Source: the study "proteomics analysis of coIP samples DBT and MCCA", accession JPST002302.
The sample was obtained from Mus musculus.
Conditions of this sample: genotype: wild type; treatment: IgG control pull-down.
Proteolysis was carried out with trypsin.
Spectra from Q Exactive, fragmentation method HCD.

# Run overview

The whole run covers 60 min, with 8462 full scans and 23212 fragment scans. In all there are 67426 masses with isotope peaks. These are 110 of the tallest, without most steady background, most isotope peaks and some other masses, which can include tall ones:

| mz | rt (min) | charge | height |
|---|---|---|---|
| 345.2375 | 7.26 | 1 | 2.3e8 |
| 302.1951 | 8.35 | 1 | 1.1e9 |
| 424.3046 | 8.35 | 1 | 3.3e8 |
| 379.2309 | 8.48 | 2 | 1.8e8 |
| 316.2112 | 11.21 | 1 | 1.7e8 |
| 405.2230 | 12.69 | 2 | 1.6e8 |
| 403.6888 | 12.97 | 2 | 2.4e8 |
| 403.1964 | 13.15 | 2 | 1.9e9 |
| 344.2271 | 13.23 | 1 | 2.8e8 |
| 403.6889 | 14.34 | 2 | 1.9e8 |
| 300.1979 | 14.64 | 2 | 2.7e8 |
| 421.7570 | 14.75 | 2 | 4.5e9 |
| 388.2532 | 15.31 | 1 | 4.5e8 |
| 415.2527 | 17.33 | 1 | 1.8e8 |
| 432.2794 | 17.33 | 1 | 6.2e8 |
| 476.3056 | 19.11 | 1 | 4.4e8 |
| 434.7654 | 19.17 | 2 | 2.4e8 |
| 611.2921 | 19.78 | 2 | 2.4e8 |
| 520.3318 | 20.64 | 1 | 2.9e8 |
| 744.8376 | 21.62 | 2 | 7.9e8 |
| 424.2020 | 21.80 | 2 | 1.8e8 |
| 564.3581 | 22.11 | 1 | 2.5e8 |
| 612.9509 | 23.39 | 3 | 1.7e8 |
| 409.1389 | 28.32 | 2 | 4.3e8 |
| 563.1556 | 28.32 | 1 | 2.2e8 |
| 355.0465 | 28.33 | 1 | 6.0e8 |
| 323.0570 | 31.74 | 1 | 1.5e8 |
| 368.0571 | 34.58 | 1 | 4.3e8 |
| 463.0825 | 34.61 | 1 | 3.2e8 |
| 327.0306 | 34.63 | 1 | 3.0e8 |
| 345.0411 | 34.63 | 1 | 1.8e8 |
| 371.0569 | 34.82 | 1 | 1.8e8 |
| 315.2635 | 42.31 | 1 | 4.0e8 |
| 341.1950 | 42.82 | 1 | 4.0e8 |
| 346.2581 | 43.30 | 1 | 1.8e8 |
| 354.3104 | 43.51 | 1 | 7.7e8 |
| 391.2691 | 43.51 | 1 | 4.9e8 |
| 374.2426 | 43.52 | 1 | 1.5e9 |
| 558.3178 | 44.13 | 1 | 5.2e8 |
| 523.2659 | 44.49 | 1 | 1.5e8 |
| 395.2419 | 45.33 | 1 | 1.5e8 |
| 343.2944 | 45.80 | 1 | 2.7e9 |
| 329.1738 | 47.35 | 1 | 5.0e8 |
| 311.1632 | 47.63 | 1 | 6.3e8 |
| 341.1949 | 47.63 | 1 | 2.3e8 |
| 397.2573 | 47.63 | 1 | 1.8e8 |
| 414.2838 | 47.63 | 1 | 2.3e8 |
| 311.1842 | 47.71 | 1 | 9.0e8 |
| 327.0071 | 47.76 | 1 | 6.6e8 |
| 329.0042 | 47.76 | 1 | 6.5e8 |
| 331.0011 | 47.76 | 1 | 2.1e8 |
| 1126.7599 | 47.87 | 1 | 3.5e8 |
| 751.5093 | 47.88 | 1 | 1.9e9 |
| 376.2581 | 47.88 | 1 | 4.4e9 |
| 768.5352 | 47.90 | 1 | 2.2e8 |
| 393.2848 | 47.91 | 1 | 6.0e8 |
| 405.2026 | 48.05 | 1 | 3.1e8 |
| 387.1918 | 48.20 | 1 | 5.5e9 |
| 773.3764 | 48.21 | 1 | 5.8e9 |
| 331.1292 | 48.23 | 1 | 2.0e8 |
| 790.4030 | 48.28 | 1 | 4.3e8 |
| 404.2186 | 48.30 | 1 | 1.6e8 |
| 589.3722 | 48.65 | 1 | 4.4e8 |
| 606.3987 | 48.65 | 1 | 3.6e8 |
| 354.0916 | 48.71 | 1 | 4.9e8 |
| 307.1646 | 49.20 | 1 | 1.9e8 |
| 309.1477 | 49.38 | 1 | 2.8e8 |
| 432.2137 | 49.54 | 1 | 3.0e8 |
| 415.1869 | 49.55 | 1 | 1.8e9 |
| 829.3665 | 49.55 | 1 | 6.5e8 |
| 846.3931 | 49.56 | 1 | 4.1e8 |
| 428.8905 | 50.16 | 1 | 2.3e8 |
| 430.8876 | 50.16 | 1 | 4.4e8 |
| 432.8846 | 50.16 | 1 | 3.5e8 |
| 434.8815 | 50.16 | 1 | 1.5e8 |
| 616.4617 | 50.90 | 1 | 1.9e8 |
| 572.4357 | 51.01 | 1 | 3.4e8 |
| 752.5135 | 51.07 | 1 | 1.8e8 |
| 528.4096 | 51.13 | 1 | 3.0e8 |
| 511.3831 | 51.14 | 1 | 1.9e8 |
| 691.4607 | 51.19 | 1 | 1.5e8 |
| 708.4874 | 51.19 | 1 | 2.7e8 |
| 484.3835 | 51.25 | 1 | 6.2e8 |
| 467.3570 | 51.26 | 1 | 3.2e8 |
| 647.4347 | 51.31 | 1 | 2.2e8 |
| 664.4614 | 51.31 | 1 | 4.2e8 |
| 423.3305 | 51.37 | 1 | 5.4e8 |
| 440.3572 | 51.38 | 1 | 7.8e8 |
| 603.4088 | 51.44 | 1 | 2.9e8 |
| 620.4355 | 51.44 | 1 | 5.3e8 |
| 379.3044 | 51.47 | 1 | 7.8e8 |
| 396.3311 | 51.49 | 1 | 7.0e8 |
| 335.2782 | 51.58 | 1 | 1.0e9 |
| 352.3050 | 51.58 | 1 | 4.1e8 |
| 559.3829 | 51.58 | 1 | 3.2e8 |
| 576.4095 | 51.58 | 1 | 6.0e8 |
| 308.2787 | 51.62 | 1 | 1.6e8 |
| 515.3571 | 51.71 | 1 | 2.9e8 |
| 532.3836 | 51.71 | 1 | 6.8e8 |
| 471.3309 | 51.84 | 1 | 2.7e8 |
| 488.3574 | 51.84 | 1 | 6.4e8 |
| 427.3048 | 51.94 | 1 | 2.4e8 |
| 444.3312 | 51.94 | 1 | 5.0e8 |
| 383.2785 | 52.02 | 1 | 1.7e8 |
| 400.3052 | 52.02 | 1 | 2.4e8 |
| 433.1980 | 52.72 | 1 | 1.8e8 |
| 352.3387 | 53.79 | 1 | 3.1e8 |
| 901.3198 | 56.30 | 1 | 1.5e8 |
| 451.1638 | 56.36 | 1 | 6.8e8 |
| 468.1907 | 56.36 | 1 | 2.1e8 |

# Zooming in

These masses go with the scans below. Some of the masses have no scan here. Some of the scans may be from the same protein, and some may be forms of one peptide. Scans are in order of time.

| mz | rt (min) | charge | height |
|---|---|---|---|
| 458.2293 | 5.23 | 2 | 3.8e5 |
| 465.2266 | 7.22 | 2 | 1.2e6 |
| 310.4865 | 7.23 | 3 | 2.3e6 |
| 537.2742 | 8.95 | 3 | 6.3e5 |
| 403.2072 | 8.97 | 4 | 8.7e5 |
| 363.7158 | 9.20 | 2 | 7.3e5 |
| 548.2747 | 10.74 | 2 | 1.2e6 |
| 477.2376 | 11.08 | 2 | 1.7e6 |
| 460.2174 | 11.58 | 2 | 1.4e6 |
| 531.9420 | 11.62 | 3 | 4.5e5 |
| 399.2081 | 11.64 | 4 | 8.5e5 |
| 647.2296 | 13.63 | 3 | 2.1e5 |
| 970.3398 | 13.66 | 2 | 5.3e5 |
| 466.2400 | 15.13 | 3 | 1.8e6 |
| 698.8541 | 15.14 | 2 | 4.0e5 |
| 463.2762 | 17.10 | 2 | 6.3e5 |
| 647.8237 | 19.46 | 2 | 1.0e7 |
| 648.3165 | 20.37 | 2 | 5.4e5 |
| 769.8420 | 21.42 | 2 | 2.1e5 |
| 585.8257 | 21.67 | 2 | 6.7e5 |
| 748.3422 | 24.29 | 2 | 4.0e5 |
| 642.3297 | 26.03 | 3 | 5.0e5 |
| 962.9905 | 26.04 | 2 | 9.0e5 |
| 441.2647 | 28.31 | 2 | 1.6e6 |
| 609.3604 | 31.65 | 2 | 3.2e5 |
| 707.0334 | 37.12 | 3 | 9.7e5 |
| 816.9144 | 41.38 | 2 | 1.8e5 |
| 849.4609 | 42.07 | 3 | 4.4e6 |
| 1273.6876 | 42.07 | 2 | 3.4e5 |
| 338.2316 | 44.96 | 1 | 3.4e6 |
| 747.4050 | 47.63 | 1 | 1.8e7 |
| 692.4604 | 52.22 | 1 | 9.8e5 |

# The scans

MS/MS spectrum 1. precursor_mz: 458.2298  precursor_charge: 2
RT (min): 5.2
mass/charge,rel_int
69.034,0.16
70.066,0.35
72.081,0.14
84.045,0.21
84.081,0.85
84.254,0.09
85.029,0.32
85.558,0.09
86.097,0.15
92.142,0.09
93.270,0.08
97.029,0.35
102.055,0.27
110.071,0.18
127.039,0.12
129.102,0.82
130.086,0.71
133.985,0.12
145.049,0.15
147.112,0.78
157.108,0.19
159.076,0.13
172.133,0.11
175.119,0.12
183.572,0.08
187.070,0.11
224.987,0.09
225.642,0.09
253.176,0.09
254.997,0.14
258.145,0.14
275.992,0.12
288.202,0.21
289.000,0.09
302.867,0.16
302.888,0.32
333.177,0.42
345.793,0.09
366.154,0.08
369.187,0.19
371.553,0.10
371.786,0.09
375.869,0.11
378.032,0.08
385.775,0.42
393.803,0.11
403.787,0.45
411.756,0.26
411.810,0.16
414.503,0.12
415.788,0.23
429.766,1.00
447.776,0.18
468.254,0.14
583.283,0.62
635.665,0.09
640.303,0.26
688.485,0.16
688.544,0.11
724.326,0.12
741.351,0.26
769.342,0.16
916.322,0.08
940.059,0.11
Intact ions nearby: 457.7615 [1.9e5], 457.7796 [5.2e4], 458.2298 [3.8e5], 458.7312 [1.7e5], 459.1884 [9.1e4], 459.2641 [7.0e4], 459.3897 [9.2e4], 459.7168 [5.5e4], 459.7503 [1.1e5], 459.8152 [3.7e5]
Best hit: RPDVDGEK [0.98]
Ion assignments:
y1 147.112
y3 333.177
b3 369.187
b4 468.254
b5 583.283
b6 640.303
b7 769.342
y1-H2O 129.102
y1-NH3 130.086
y2-H2O 258.145
a7 741.351
immonium P 70.066
immonium V 72.081
immonium E-H2O 84.045
immonium K-NH3 84.081
immonium E 102.055

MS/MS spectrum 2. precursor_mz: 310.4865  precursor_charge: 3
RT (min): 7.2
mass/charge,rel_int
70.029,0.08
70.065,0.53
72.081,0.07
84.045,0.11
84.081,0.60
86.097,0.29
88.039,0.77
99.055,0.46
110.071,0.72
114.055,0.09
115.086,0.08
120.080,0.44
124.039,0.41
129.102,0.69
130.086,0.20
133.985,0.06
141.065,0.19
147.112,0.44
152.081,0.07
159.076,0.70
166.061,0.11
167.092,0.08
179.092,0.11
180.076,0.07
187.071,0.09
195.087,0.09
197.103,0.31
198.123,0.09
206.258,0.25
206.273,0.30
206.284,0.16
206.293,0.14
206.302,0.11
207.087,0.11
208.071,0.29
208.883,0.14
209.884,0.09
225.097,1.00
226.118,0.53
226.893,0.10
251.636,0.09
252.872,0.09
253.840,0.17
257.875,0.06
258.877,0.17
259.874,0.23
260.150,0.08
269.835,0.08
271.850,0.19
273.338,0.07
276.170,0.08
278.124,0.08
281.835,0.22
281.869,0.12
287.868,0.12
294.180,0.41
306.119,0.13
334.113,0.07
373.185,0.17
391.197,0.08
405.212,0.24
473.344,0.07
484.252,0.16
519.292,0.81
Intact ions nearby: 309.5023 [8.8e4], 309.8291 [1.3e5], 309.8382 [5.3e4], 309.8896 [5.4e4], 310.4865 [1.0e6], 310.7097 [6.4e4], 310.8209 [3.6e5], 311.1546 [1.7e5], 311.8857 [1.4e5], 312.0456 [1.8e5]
Best hit: DASHPQFK [0.98]
Ion assignments:
y1 147.112
y2 294.180
y4 519.292
y4(2+) 260.150
b2 187.071
y1-H2O 129.102
y1-NH3 130.086
y2-H2O 276.170
y3-NH3 405.212
y4-NH3(2+) 251.636
a1 88.039
a2 159.076
internal PQF 373.185
immonium P 70.065
immonium Q-NH3 84.045
immonium K-NH3 84.081
immonium H 110.071
immonium F 120.080

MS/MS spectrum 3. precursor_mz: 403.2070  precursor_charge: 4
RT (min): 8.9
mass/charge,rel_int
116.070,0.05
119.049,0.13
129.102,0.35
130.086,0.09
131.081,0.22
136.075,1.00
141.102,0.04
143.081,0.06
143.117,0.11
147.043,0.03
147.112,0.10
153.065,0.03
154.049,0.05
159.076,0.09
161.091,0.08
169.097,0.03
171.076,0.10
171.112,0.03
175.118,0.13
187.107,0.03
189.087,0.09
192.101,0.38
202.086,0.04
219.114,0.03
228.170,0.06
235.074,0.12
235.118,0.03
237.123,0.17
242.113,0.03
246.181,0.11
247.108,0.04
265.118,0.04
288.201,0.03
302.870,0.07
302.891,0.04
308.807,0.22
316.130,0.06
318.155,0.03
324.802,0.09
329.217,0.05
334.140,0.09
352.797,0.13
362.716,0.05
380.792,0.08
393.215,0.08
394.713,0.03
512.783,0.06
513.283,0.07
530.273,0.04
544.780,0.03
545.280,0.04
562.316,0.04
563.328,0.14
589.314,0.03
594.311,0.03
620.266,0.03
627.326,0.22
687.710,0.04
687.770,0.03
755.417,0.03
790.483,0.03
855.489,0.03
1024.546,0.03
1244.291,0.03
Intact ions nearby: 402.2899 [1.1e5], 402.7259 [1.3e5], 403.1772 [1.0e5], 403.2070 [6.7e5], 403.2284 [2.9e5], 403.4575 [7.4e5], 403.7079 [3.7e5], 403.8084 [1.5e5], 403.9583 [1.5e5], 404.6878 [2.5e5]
Best hit: YTSAVSM(ox)VKPHM(ox)VK [0.99]
Ion assignments:
y1 147.112
y2 246.181
y3 393.215
y4 530.273
y5 627.326
y6 755.417
y9(2+) 544.780
y10(2+) 594.311
b2 265.118
y1-H2O 129.102
y1-NH3 130.086
y2-H2O 228.170
y3-CH4SO 329.217
y5-CH4SO 563.328
y9-CH4SO(2+) 512.783
y10-CH4SO(2+) 562.316
b2-H2O 247.108
b3-H2O 334.140
a2 237.123
immonium Y 136.075
y9-CH4SO(2+) M+1 513.283

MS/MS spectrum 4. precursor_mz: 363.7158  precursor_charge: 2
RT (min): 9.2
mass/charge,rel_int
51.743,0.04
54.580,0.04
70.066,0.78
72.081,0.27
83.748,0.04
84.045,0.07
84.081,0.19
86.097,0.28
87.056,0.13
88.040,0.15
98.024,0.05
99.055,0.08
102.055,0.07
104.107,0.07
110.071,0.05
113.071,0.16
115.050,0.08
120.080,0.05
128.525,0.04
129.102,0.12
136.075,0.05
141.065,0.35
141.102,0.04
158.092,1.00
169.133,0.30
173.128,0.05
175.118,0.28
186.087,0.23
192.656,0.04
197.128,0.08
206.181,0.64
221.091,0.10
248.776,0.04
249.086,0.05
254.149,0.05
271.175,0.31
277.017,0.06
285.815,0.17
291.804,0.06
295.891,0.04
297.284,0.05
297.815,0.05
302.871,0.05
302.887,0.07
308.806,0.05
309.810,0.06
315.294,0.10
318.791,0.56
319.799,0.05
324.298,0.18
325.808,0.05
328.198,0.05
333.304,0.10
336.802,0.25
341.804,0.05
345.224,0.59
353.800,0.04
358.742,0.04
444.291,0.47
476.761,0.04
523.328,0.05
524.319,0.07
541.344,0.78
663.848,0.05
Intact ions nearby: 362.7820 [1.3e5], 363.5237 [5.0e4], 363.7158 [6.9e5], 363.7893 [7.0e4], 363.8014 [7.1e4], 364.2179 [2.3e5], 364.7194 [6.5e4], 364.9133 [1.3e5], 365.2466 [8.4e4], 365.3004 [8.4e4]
Best hit: NAPVGIR [0.55]
Ion assignments:
y1 175.118
y3 345.224
y4 444.291
y5 541.344
y5(2+) 271.175
b2 186.087
y3-NH3 328.198
y5-NH3 524.319
a1 87.056
a2 158.092
internal PV-CO 169.133
internal PV 197.128
internal PVG 254.149
immonium P 70.066
immonium V 72.081
immonium L/I 86.097

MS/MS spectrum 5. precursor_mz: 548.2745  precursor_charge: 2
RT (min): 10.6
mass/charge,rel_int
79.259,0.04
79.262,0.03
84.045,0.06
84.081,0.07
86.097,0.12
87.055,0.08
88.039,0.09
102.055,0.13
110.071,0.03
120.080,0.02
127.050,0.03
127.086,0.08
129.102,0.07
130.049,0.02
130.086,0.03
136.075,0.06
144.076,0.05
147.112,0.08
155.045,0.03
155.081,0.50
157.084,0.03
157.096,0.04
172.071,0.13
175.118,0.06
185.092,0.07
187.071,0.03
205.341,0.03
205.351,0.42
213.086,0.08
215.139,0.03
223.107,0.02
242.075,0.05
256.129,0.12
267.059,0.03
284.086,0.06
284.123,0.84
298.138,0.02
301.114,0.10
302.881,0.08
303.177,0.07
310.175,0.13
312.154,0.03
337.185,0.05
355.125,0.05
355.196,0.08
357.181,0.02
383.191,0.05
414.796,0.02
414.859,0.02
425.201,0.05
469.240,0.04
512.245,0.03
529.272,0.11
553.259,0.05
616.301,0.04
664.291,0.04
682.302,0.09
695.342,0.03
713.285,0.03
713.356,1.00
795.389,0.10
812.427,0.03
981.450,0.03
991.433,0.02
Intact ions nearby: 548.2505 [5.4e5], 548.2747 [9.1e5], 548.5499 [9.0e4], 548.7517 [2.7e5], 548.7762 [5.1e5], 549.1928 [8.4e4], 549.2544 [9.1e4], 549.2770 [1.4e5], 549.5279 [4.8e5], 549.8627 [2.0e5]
Best hit: (+26)-AGEVPSPEAGR [0.85]
Ion assignments:
y1 175.118
y3 303.177
y5 529.272
y6 616.301
y7 713.356
y7(2+) 357.181
y8 812.427
b2 155.081
b3 284.123
b4 383.191
y5-NH3 512.245
y7-H2O 695.342
a2 127.086
a3 256.129
a4 355.196
internal PS-CO 157.096
internal PS 185.092
internal GE 187.071
internal PEA 298.138
immonium E-H2O 84.045
immonium E 102.055

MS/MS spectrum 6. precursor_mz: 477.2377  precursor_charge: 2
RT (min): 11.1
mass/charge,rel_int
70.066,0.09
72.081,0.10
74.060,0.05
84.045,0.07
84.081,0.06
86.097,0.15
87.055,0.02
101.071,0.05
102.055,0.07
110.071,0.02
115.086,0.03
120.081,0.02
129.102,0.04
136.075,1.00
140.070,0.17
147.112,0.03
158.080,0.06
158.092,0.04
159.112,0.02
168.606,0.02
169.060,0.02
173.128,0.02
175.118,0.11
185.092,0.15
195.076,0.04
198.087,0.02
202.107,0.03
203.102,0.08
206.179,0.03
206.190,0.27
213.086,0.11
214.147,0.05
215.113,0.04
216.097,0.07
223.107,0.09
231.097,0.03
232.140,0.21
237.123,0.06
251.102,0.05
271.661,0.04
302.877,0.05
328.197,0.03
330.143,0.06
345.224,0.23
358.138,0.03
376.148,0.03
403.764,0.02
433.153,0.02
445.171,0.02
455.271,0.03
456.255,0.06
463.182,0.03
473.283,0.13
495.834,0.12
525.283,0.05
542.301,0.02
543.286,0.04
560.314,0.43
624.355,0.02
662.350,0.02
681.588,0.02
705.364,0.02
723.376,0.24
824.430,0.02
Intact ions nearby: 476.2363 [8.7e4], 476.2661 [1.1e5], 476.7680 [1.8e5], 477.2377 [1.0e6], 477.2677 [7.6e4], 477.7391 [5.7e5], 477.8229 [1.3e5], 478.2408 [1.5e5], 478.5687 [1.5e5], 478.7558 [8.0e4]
Best hit: ETYSQLGR [0.99]
Ion assignments:
y1 175.118
y2 232.140
y3 345.224
y4 473.283
y5 560.314
y6 723.376
y7 824.430
b2 231.097
y1-NH3 158.092
y2-NH3 215.113
y3-NH3 328.197
y4-H2O 455.271
y4-NH3 456.255
y5-H2O 542.301
y5-NH3 543.286
y6-H2O 705.364
b2-H2O 213.086
b3-H2O 376.148
b4-H2O 463.182
a1 102.055
a2 203.102
internal SQ-H2O 198.087
internal SQ 216.097
internal YS-CO 223.107
internal YS 251.102
immonium T 74.060
immonium E-H2O 84.045
immonium L/I 86.097
immonium Q 101.071
immonium Y 136.075

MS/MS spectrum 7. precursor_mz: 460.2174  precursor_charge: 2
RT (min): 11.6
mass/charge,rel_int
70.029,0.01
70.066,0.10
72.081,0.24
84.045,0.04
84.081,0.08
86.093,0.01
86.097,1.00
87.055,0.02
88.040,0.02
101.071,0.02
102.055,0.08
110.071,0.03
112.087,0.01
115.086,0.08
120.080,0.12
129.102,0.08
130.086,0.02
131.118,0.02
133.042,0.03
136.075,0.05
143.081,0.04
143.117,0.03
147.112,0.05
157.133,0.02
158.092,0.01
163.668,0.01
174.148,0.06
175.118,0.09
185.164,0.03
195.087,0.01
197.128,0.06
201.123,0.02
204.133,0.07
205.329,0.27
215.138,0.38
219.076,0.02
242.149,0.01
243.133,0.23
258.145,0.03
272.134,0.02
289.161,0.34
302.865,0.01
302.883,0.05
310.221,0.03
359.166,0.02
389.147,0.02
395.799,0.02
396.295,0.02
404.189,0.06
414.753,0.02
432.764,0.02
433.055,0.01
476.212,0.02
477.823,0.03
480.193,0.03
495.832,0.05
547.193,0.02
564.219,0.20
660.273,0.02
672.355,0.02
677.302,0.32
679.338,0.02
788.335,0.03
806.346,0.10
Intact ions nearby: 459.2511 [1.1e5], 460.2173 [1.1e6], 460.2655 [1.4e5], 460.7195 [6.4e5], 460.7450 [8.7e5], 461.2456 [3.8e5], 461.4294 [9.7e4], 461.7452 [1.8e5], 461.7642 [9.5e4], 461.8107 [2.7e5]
Best hit: LELC(cam)DNR [0.99]
Ion assignments:
y1 175.118
y2 289.161
y3 404.189
y4 564.219
y5 677.302
y6 806.346
b2 243.133
y1-NH3 158.092
y2-NH3 272.134
y4-NH3 547.193
y5-NH3 660.273
y6-H2O 788.335
a2 215.138
internal LC(cam)D 389.147
immonium E-H2O 84.045
immonium L/I 86.097
immonium N 87.055
immonium D 88.040
immonium E 102.055
immonium R-NH3 112.087
immonium C(cam) 133.042

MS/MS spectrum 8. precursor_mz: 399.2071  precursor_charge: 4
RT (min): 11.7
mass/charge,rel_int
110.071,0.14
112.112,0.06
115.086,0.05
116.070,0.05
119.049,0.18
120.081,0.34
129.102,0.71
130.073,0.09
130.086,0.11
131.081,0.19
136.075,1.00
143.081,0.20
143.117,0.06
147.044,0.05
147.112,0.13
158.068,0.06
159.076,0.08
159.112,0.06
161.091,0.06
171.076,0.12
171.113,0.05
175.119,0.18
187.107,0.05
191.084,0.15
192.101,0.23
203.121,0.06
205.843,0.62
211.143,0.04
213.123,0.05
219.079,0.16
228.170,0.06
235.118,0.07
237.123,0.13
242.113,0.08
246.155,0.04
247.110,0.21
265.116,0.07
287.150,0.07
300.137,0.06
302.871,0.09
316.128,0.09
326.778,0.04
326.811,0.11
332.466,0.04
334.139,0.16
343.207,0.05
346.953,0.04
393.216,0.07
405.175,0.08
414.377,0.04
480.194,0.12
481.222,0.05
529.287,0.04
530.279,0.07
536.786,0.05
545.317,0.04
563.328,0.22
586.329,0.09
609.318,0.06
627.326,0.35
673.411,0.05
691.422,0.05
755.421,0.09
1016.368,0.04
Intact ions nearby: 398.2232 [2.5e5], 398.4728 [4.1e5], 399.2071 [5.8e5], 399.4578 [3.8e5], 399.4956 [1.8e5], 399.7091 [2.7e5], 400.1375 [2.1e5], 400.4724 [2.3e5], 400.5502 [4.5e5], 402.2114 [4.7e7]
Against scan 3, the neutral mass is about 16.00 Da lighter. Recurring here: scan 3's b2, y1, y3, y4, y5 and y6. Moved by the same mass, divided by the ion's charge: scan 3's y9(2+) to 536.786.
Best hit: YTSAVSMVKPHM(ox)VK [0.99]
Ion assignments:
y1 147.112
y3 393.216
y4 530.279
y5 627.326
y6 755.421
y9(2+) 536.786
y10(2+) 586.329
b2 265.116
y1-H2O 129.102
y1-NH3 130.086
y2-H2O 228.170
y5-CH4SO 563.328
y6-CH4SO 691.422
b2-H2O 247.110
b3-H2O 334.139
b4-H2O 405.175
a2 237.123
internal PHM(ox)V 481.222
immonium H 110.071
immonium Y 136.075

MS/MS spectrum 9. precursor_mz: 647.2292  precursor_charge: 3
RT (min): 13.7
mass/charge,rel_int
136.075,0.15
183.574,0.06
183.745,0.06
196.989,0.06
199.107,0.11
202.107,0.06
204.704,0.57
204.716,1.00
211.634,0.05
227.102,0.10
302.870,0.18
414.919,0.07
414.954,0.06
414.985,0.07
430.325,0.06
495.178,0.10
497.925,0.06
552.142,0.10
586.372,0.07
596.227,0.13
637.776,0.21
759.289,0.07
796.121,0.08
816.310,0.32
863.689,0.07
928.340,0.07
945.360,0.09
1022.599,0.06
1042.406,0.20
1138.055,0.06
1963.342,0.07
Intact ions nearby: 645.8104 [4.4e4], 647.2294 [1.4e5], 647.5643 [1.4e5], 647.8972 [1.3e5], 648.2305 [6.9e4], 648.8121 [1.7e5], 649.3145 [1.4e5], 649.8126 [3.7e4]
Best hit: C(cam)DM(ox)EVSC(cam)PEGYTC(cam)C(cam)R [0.99]
Ion assignments:
y3 495.178
y4 596.227
y5 759.289
y6 816.310
y7 945.360
y8 1042.406
b4 552.142
immonium Y 136.075

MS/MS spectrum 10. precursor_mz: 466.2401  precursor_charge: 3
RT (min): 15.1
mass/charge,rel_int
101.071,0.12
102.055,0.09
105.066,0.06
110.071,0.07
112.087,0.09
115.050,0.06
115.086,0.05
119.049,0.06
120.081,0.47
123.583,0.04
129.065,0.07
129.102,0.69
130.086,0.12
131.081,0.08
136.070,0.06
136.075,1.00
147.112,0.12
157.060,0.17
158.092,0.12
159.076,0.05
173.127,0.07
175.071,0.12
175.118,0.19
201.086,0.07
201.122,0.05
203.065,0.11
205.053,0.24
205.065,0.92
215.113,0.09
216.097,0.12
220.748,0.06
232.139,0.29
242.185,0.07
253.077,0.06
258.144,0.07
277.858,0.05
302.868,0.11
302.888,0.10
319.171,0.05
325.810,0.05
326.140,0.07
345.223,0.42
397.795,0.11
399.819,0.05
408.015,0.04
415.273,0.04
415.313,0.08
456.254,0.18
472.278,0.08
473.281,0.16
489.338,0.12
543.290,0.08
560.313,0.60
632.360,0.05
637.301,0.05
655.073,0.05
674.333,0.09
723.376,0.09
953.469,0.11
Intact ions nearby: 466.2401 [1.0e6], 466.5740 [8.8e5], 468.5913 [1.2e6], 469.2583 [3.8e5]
Against scan 6, the neutral mass is about 443.24 Da heavier. Recurring here: scan 6's y1, y2, y3, y4, y5 and y6. Moved by the same mass: scan 6's b2 to 674.333 (b6 here).
Best hit: SDLKETYSQLGR [0.99]
Ion assignments:
y1 175.118
y2 232.139
y3 345.223
y4 473.281
y5 560.313
y6 723.376
y8 953.469
b2 203.065
b6 674.333
y1-NH3 158.092
y2-NH3 215.113
y4-NH3 456.254
y5-NH3 543.290
a2 175.071
internal SQ 216.097
internal LK 242.185
internal KE 258.144
internal LKET 472.278
immonium Q 101.071
immonium E 102.055
immonium R-NH3 112.087
immonium Y 136.075

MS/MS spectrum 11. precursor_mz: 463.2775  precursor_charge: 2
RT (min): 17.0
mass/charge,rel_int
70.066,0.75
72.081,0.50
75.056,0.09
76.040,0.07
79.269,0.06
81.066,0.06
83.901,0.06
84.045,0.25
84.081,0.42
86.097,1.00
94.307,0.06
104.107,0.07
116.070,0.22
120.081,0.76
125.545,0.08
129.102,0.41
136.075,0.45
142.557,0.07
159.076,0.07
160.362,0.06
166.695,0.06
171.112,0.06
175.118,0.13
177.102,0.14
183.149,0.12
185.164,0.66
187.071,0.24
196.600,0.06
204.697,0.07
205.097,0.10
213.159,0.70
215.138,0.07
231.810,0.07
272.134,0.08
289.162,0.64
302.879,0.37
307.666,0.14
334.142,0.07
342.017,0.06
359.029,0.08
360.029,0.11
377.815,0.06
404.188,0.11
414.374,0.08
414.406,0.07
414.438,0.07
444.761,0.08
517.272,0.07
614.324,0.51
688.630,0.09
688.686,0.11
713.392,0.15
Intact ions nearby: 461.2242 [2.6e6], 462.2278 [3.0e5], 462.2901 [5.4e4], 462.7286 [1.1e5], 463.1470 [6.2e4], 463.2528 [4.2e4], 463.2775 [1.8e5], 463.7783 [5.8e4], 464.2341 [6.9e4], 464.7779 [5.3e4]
Best hit: IVVPLN(deam)NR [0.98]
Ion assignments:
y1 175.118
y2 289.162
y3 404.188
y4 517.272
y5 614.324
y5(2+) 307.666
y6 713.392
b2 213.159
y2-NH3 272.134
a2 185.164
immonium P 70.066
immonium V 72.081
immonium L/I 86.097

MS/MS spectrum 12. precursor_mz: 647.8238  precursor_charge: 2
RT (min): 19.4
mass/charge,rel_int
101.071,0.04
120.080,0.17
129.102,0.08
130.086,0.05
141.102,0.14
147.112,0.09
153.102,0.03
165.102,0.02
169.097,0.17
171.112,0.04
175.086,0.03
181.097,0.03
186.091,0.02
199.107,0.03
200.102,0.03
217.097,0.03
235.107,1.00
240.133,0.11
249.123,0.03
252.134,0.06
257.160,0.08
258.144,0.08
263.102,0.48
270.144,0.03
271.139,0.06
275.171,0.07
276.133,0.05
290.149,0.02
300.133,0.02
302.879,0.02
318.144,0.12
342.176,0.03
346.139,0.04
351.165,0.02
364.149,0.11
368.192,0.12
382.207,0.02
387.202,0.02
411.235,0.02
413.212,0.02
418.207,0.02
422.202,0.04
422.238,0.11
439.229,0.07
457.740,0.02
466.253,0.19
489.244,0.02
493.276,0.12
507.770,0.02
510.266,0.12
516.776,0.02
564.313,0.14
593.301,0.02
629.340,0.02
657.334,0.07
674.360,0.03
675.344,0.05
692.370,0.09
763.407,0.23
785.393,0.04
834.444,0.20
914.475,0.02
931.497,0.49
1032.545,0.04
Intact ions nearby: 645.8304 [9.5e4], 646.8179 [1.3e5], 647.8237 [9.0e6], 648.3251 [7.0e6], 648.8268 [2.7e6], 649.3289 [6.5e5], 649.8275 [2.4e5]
Best hit: DFTPAAQAAFQK [0.99]
Ion assignments:
y1 147.112
y2 275.171
y3 422.238
y4 493.276
y5 564.313
y6 692.370
y7 763.407
y7(2+) 382.207
y8 834.444
y9 931.497
y9(2+) 466.253
y10 1032.545
y10(2+) 516.776
b2 263.102
b3 364.149
y1-H2O 129.102
y1-NH3 130.086
y2-H2O 257.160
y2-NH3 258.144
y6-NH3 675.344
y9-NH3 914.475
y9-NH3(2+) 457.740
y10-H2O(2+) 507.770
b3-H2O 346.139
a2 235.107
internal PA-CO 141.102
internal PA 169.097
internal TP-CO 171.112
internal TP-H2O 181.097
internal TP 199.107
internal AQ 200.102
internal PAA 240.133
internal FT 249.123
internal TPA-H2O 252.134
internal TPA 270.144
internal AAQ 271.139
internal FQ 276.133
internal AAF 290.149
internal AAQA 342.176
internal PAAQ 368.192
internal QAAF 418.207
internal PAAQA 439.229
internal PAAQAA 510.266
immonium Q 101.071
immonium F 120.080

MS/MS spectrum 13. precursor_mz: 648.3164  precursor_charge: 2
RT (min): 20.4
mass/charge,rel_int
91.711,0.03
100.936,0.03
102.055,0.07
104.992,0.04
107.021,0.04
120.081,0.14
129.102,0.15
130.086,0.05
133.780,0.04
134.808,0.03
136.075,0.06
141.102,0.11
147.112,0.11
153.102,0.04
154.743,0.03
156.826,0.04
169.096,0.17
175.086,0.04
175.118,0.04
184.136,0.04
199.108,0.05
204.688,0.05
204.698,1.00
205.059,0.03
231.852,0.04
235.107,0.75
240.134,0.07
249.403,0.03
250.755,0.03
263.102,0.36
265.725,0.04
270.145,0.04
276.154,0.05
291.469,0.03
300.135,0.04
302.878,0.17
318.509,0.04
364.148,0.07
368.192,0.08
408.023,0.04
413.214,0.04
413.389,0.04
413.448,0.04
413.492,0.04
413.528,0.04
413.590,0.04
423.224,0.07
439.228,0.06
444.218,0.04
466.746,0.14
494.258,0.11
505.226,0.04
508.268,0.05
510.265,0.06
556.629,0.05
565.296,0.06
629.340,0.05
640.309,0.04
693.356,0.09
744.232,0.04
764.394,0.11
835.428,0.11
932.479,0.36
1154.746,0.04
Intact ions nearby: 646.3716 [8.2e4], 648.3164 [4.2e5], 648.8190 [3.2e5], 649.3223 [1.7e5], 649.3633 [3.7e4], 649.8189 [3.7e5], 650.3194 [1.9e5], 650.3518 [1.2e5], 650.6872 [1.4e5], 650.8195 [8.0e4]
Against scan 12, this peptide measures about 0.99 Da heavier. The peaks in common include scan 12's b2, b3 and y1. Shifted by that mass: scan 12's y2 to 276.154, y3 to 423.224, y4 to 494.258, y5 to 565.296, y6 to 693.356.
Best hit: DFTPAAQAAFQ(deam)K [0.99]
Ion assignments:
y1 147.112
y2 276.154
y3 423.224
y4 494.258
y5 565.296
y6 693.356
y7 764.394
y8 835.428
y9 932.479
y9(2+) 466.746
b2 263.102
b3 364.148
y1-H2O 129.102
y1-NH3 130.086
y10-H2O(2+) 508.268
a2 235.107
internal PA-CO 141.102
internal PA 169.096
internal TP 199.108
internal PAA 240.134
internal TPA 270.145
internal PAAQ 368.192
internal PAAQA 439.228
internal PAAQAA 510.265
immonium F 120.081

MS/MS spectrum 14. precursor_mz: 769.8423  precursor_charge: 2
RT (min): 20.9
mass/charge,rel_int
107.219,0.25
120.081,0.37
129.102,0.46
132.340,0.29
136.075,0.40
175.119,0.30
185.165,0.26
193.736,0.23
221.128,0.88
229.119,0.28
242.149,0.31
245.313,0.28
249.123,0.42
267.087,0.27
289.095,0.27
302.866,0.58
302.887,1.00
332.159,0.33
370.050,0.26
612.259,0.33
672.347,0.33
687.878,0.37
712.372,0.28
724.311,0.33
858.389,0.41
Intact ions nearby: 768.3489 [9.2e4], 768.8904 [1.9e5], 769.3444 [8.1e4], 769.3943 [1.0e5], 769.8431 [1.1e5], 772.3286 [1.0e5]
Best hit: none found

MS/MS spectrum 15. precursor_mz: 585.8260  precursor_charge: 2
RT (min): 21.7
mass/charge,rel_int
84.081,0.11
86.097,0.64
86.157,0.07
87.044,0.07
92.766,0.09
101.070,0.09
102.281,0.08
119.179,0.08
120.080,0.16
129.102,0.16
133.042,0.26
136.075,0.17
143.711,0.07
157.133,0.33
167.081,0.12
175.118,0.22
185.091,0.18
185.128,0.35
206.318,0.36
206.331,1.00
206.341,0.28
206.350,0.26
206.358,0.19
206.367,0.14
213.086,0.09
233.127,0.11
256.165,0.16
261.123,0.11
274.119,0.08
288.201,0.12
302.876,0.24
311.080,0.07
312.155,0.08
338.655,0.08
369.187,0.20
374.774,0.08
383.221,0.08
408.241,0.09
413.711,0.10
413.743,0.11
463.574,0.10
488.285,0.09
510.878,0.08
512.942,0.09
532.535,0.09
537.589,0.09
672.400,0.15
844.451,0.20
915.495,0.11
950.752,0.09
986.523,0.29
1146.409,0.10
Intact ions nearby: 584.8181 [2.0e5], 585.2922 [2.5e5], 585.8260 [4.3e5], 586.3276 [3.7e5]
Best hit: ALAAGDAIAEIR [0.99]
Ion assignments:
y1 175.118
y2 288.201
y4 488.285
y6 672.400
y8 844.451
y9 915.495
y10 986.523
b2 185.128
b3 256.165
a2 157.133
immonium L/I 86.097

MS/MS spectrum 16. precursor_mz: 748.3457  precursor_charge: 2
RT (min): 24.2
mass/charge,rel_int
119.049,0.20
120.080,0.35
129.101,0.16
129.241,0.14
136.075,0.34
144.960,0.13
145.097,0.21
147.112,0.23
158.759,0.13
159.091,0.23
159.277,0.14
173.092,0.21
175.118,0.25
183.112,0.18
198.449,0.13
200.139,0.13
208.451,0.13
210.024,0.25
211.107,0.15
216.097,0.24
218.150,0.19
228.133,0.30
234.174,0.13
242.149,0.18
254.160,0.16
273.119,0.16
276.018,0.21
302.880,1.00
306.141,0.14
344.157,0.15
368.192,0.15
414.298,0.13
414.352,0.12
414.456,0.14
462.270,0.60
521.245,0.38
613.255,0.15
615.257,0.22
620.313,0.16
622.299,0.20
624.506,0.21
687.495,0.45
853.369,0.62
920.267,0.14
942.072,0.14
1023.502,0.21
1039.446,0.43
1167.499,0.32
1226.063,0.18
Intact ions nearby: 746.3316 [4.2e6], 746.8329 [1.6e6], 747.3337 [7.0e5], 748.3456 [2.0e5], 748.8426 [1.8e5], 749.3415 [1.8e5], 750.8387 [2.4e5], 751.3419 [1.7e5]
Best hit: LNTGAWGC(pam)C(cam)PFAK [0.75]
Ion assignments:
y1 147.112
y2 218.150
y4 462.270
y5 622.299
y7 853.369
y8 1039.446
y10 1167.499
b2 228.133
y1-H2O 129.101
b2-NH3 211.107
b4-H2O 368.192
a2 200.139
internal NTG 273.119
internal NTGA 344.157
immonium F 120.080
immonium W 159.091

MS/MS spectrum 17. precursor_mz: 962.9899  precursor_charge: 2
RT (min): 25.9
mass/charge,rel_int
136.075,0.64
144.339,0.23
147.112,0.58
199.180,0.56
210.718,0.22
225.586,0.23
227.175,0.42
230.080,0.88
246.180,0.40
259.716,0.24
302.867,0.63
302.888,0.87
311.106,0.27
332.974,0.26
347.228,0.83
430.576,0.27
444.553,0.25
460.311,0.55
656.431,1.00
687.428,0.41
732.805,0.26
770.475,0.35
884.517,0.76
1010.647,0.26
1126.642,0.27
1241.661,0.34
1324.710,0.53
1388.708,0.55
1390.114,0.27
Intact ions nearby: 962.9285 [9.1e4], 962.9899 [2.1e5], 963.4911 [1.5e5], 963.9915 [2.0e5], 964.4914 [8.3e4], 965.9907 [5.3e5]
Best hit: ILYM(ox)M(ox)DEINNPVLTVK [0.99]
Ion assignments:
y1 147.112
y2 246.180
y3 347.228
y4 460.311
y6 656.431
y7 770.475
y8 884.517
y10 1126.642
y11 1241.661
y12 1388.708
b2 227.175
y12-CH4SO 1324.710
a2 199.180
internal YM(ox) 311.106
immonium Y 136.075

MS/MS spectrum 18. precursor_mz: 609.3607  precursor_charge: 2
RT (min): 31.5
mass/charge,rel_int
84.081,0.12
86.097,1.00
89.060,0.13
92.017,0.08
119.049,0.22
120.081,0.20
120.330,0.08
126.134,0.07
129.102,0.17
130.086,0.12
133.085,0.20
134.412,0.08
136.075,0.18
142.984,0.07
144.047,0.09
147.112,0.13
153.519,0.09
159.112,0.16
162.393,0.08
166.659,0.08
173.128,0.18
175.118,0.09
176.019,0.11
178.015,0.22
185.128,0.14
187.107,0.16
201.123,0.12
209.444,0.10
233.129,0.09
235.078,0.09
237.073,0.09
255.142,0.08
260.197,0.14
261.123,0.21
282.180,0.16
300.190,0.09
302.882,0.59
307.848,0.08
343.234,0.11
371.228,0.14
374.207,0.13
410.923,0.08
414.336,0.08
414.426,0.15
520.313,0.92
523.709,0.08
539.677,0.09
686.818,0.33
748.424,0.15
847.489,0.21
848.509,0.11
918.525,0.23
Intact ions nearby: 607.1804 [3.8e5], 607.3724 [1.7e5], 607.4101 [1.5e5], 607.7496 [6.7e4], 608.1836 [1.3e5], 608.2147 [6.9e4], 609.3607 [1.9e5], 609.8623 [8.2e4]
Best hit: VSLAVLN(deam)PYIK [0.98]
Ion assignments:
y1 147.112
y2 260.197
y4 520.313
y6 748.424
y7 847.489
y8 918.525
b2 187.107
b3 300.190
b4 371.228
y1-H2O 129.102
y1-NH3 130.086
b3-H2O 282.180
a2 159.112
a4 343.234
internal SL-CO 173.128
internal LA 185.128
internal SL 201.123
internal PY-CO 233.129
internal PY 261.123
internal PYI 374.207
immonium K-NH3 84.081
immonium L/I 86.097
immonium Y 136.075

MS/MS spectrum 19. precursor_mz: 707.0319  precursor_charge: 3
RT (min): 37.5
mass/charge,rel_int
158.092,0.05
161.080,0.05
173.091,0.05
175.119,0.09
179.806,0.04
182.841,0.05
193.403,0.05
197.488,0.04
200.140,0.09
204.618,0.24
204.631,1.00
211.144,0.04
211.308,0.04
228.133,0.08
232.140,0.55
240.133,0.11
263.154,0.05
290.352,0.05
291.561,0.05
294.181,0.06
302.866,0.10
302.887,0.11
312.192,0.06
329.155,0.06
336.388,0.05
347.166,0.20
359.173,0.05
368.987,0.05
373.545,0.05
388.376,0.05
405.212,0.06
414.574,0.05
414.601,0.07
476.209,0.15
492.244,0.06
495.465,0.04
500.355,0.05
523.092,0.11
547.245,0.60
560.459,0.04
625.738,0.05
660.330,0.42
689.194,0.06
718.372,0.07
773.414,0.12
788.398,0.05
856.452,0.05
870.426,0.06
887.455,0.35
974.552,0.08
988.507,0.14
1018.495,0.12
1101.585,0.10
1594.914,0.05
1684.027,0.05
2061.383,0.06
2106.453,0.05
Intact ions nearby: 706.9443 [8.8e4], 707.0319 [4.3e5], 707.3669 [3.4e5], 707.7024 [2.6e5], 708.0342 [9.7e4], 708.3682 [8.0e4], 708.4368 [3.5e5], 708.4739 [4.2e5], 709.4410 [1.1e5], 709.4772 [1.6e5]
Best hit: EKFSPLTANLMNLLAEN(deam)GR [0.99]
Ion assignments:
y1 175.119
y2 232.140
y3 347.166
y4 476.209
y5 547.245
y6 660.330
y7 773.414
y8 887.455
y9 1018.495
b3 405.212
b4 492.244
b9 988.507
b10 1101.585
y1-NH3 158.092
y3-H2O 329.155
y8-NH3 870.426
b2-H2O 240.133
b8-H2O 856.452
internal TA 173.091
internal NL-CO 200.140
internal PL 211.144
internal NL 228.133
internal PLT-H2O 294.181
internal PLT 312.192
internal NLM 359.173

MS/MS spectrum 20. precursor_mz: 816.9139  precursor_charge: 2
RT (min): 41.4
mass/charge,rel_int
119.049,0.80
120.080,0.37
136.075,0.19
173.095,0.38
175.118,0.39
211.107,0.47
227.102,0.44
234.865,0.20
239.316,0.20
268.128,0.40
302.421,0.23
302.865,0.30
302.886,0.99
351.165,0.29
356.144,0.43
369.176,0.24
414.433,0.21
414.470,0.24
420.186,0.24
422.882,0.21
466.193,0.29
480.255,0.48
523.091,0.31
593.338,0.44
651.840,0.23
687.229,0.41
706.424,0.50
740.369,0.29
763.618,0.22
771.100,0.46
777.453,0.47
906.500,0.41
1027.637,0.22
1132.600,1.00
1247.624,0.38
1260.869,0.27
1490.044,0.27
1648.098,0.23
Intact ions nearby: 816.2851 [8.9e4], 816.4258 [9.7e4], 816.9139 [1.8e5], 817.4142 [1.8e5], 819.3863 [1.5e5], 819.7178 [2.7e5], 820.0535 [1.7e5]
Best hit: LNGTDPEEAILSAFR [0.99]
Ion assignments:
y1 175.118
y4 480.255
y5 593.338
y6 706.424
y7 777.453
y8 906.500
y10 1132.600
y11 1247.624
b2-NH3 211.107
b3-NH3 268.128
b4-NH3 369.176
internal PEE 356.144
immonium F 120.080

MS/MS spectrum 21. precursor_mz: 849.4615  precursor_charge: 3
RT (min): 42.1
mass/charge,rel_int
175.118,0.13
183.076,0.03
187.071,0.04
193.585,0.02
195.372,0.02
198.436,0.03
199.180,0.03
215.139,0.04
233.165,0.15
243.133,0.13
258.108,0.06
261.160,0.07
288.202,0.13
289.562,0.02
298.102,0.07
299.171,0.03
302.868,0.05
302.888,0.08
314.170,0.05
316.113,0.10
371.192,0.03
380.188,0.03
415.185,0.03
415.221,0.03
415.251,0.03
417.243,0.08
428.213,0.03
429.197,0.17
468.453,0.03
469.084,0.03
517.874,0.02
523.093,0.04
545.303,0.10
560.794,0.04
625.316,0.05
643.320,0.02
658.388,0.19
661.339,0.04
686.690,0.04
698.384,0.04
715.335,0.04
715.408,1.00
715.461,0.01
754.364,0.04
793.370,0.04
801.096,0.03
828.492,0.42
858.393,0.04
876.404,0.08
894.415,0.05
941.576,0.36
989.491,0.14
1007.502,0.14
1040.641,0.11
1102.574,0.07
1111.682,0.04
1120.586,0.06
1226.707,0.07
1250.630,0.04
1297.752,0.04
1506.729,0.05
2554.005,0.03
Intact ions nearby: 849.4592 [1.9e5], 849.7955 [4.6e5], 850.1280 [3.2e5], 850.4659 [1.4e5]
Best hit: FLGGTTDTTILEADAVLLGLQEIR [0.99]
Ion assignments:
y1 175.118
y2 288.202
y3 417.243
y4 545.303
y5 658.388
y6 715.408
y7 828.492
y8 941.576
y9 1040.641
y10 1111.682
y11 1226.707
y12 1297.752
b2 261.160
b8 793.370
b9 894.415
b10 1007.502
b11 1120.586
b15 1506.729
y6-NH3 698.384
b9-H2O 876.404
b10-H2O 989.491
b11-H2O 1102.574
a2 233.165
internal AD 187.071
internal TI 215.139
internal LE 243.133
internal QE 258.108
internal EAD-H2O 298.102
internal GLQ 299.171
internal LEA 314.170
internal EAD 316.113
internal LQE 371.192
internal GLQE 428.213
internal LEAD 429.197

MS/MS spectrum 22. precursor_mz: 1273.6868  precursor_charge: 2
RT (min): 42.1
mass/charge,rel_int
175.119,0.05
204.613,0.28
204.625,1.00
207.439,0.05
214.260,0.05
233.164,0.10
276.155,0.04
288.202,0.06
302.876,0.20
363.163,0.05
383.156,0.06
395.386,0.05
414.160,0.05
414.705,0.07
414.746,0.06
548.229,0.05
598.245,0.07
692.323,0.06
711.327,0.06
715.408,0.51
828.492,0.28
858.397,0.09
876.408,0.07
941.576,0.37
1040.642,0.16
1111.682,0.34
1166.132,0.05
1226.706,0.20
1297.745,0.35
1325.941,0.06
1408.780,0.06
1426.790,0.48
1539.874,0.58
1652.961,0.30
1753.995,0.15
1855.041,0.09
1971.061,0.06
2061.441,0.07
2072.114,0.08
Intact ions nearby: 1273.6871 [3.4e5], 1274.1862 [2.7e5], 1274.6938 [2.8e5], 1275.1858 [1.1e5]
The same neutral mass as scan 21, at another charge and at about the same time. Recurring here: scan 21's y2, y6, y7, y8, y9, y10, y11 and y12.
Best hit: FLGGTTDTTILEADAVLLGLQEIR [0.99]
Ion assignments:
y1 175.119
y2 288.202
y6 715.408
y7 828.492
y8 941.576
y9 1040.642
y10 1111.682
y11 1226.706
y12 1297.745
y13 1426.790
y14 1539.874
y15 1652.961
y16 1753.995
y17 1855.041
b7 692.323
y13-H2O 1408.780
b9-H2O 876.408
a2 233.164

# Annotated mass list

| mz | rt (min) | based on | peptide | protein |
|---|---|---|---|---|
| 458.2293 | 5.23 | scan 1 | RPDVDGEK | Mrps28 |
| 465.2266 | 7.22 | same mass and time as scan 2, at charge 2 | DASHPQFK | Isoc2a |
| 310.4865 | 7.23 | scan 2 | DASHPQFK | Isoc2a |
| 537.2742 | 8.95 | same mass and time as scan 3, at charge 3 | YTSAVSM(ox)VKPHM(ox)VK | Coq10a |
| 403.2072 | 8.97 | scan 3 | YTSAVSM(ox)VKPHM(ox)VK | Coq10a |
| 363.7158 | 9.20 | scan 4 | NAPVGIR (uncertain) | Timm17b, if the peptide is right |
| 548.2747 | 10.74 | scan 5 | (+26)-AGEVPSPEAGR | Mtfp1 |
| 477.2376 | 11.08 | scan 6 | ETYSQLGR | Myl7 |
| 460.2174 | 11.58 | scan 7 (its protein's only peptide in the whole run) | LELC(cam)DNR | Uqcrh (rests on one peptide) |
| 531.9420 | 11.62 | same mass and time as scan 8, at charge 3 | YTSAVSMVKPHM(ox)VK | Coq10a |
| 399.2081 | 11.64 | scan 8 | YTSAVSMVKPHM(ox)VK | Coq10a |
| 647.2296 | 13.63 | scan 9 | C(cam)DM(ox)EVSC(cam)PEGYTC(cam)C(cam)R | Grn |
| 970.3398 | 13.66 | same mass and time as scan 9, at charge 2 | C(cam)DM(ox)EVSC(cam)PEGYTC(cam)C(cam)R | Grn |
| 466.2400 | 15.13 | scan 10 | SDLKETYSQLGR | Myl7 |
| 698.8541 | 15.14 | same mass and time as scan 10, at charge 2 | SDLKETYSQLGR | Myl7 |
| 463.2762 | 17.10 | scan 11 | IVVPLN(deam)NR | Jchain |
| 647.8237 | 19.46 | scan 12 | DFTPAAQAAFQK | Hbb-b1 (or a close relative) |
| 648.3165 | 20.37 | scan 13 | DFTPAAQAAFQ(deam)K | Hbb-b1 (or a close relative) |
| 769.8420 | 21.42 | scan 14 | no label | - |
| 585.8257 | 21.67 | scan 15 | ALAAGDAIAEIR | Dusp23 |
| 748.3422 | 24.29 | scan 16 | LNTGAWGC(pam)C(cam)PFAK (uncertain) | Grn, if the peptide is right |
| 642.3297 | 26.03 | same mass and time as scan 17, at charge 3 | ILYM(ox)M(ox)DEINNPVLTVK | Mtco2 |
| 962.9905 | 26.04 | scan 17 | ILYM(ox)M(ox)DEINNPVLTVK | Mtco2 |
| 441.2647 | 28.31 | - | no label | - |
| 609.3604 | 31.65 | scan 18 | VSLAVLN(deam)PYIK | Atp5po |
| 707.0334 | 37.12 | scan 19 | EKFSPLTANLMNLLAEN(deam)GR | Atp5po |
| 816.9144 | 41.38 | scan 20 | LNGTDPEEAILSAFR | Myl7 |
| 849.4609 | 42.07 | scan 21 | FLGGTTDTTILEADAVLLGLQEIR | Mrps28 |
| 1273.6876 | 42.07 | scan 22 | FLGGTTDTTILEADAVLLGLQEIR | Mrps28 |
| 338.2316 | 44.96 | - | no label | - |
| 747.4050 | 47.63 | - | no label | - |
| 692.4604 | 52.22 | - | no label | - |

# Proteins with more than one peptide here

- Scans 1, 21 and 22: 2 peptides of Small ribosomal subunit protein bS1m (Mrps28, Q9CY16). These scans cover residues 125-132 and 152-175 of its 186 residues.
- Scans 6, 10 and 20: 3 peptides of Myosin regulatory light chain 2, atrial isoform (Myl7, Q9QVP4). These scans cover residues 55-66 and 98-112 of its 175 residues.
- Scans 18 and 19: 2 peptides of ATP synthase peripheral stalk subunit OSCP, mitochondrial (Atp5po, Q9DB20). These scans cover residues 74-84 and 99-117 of its 213 residues.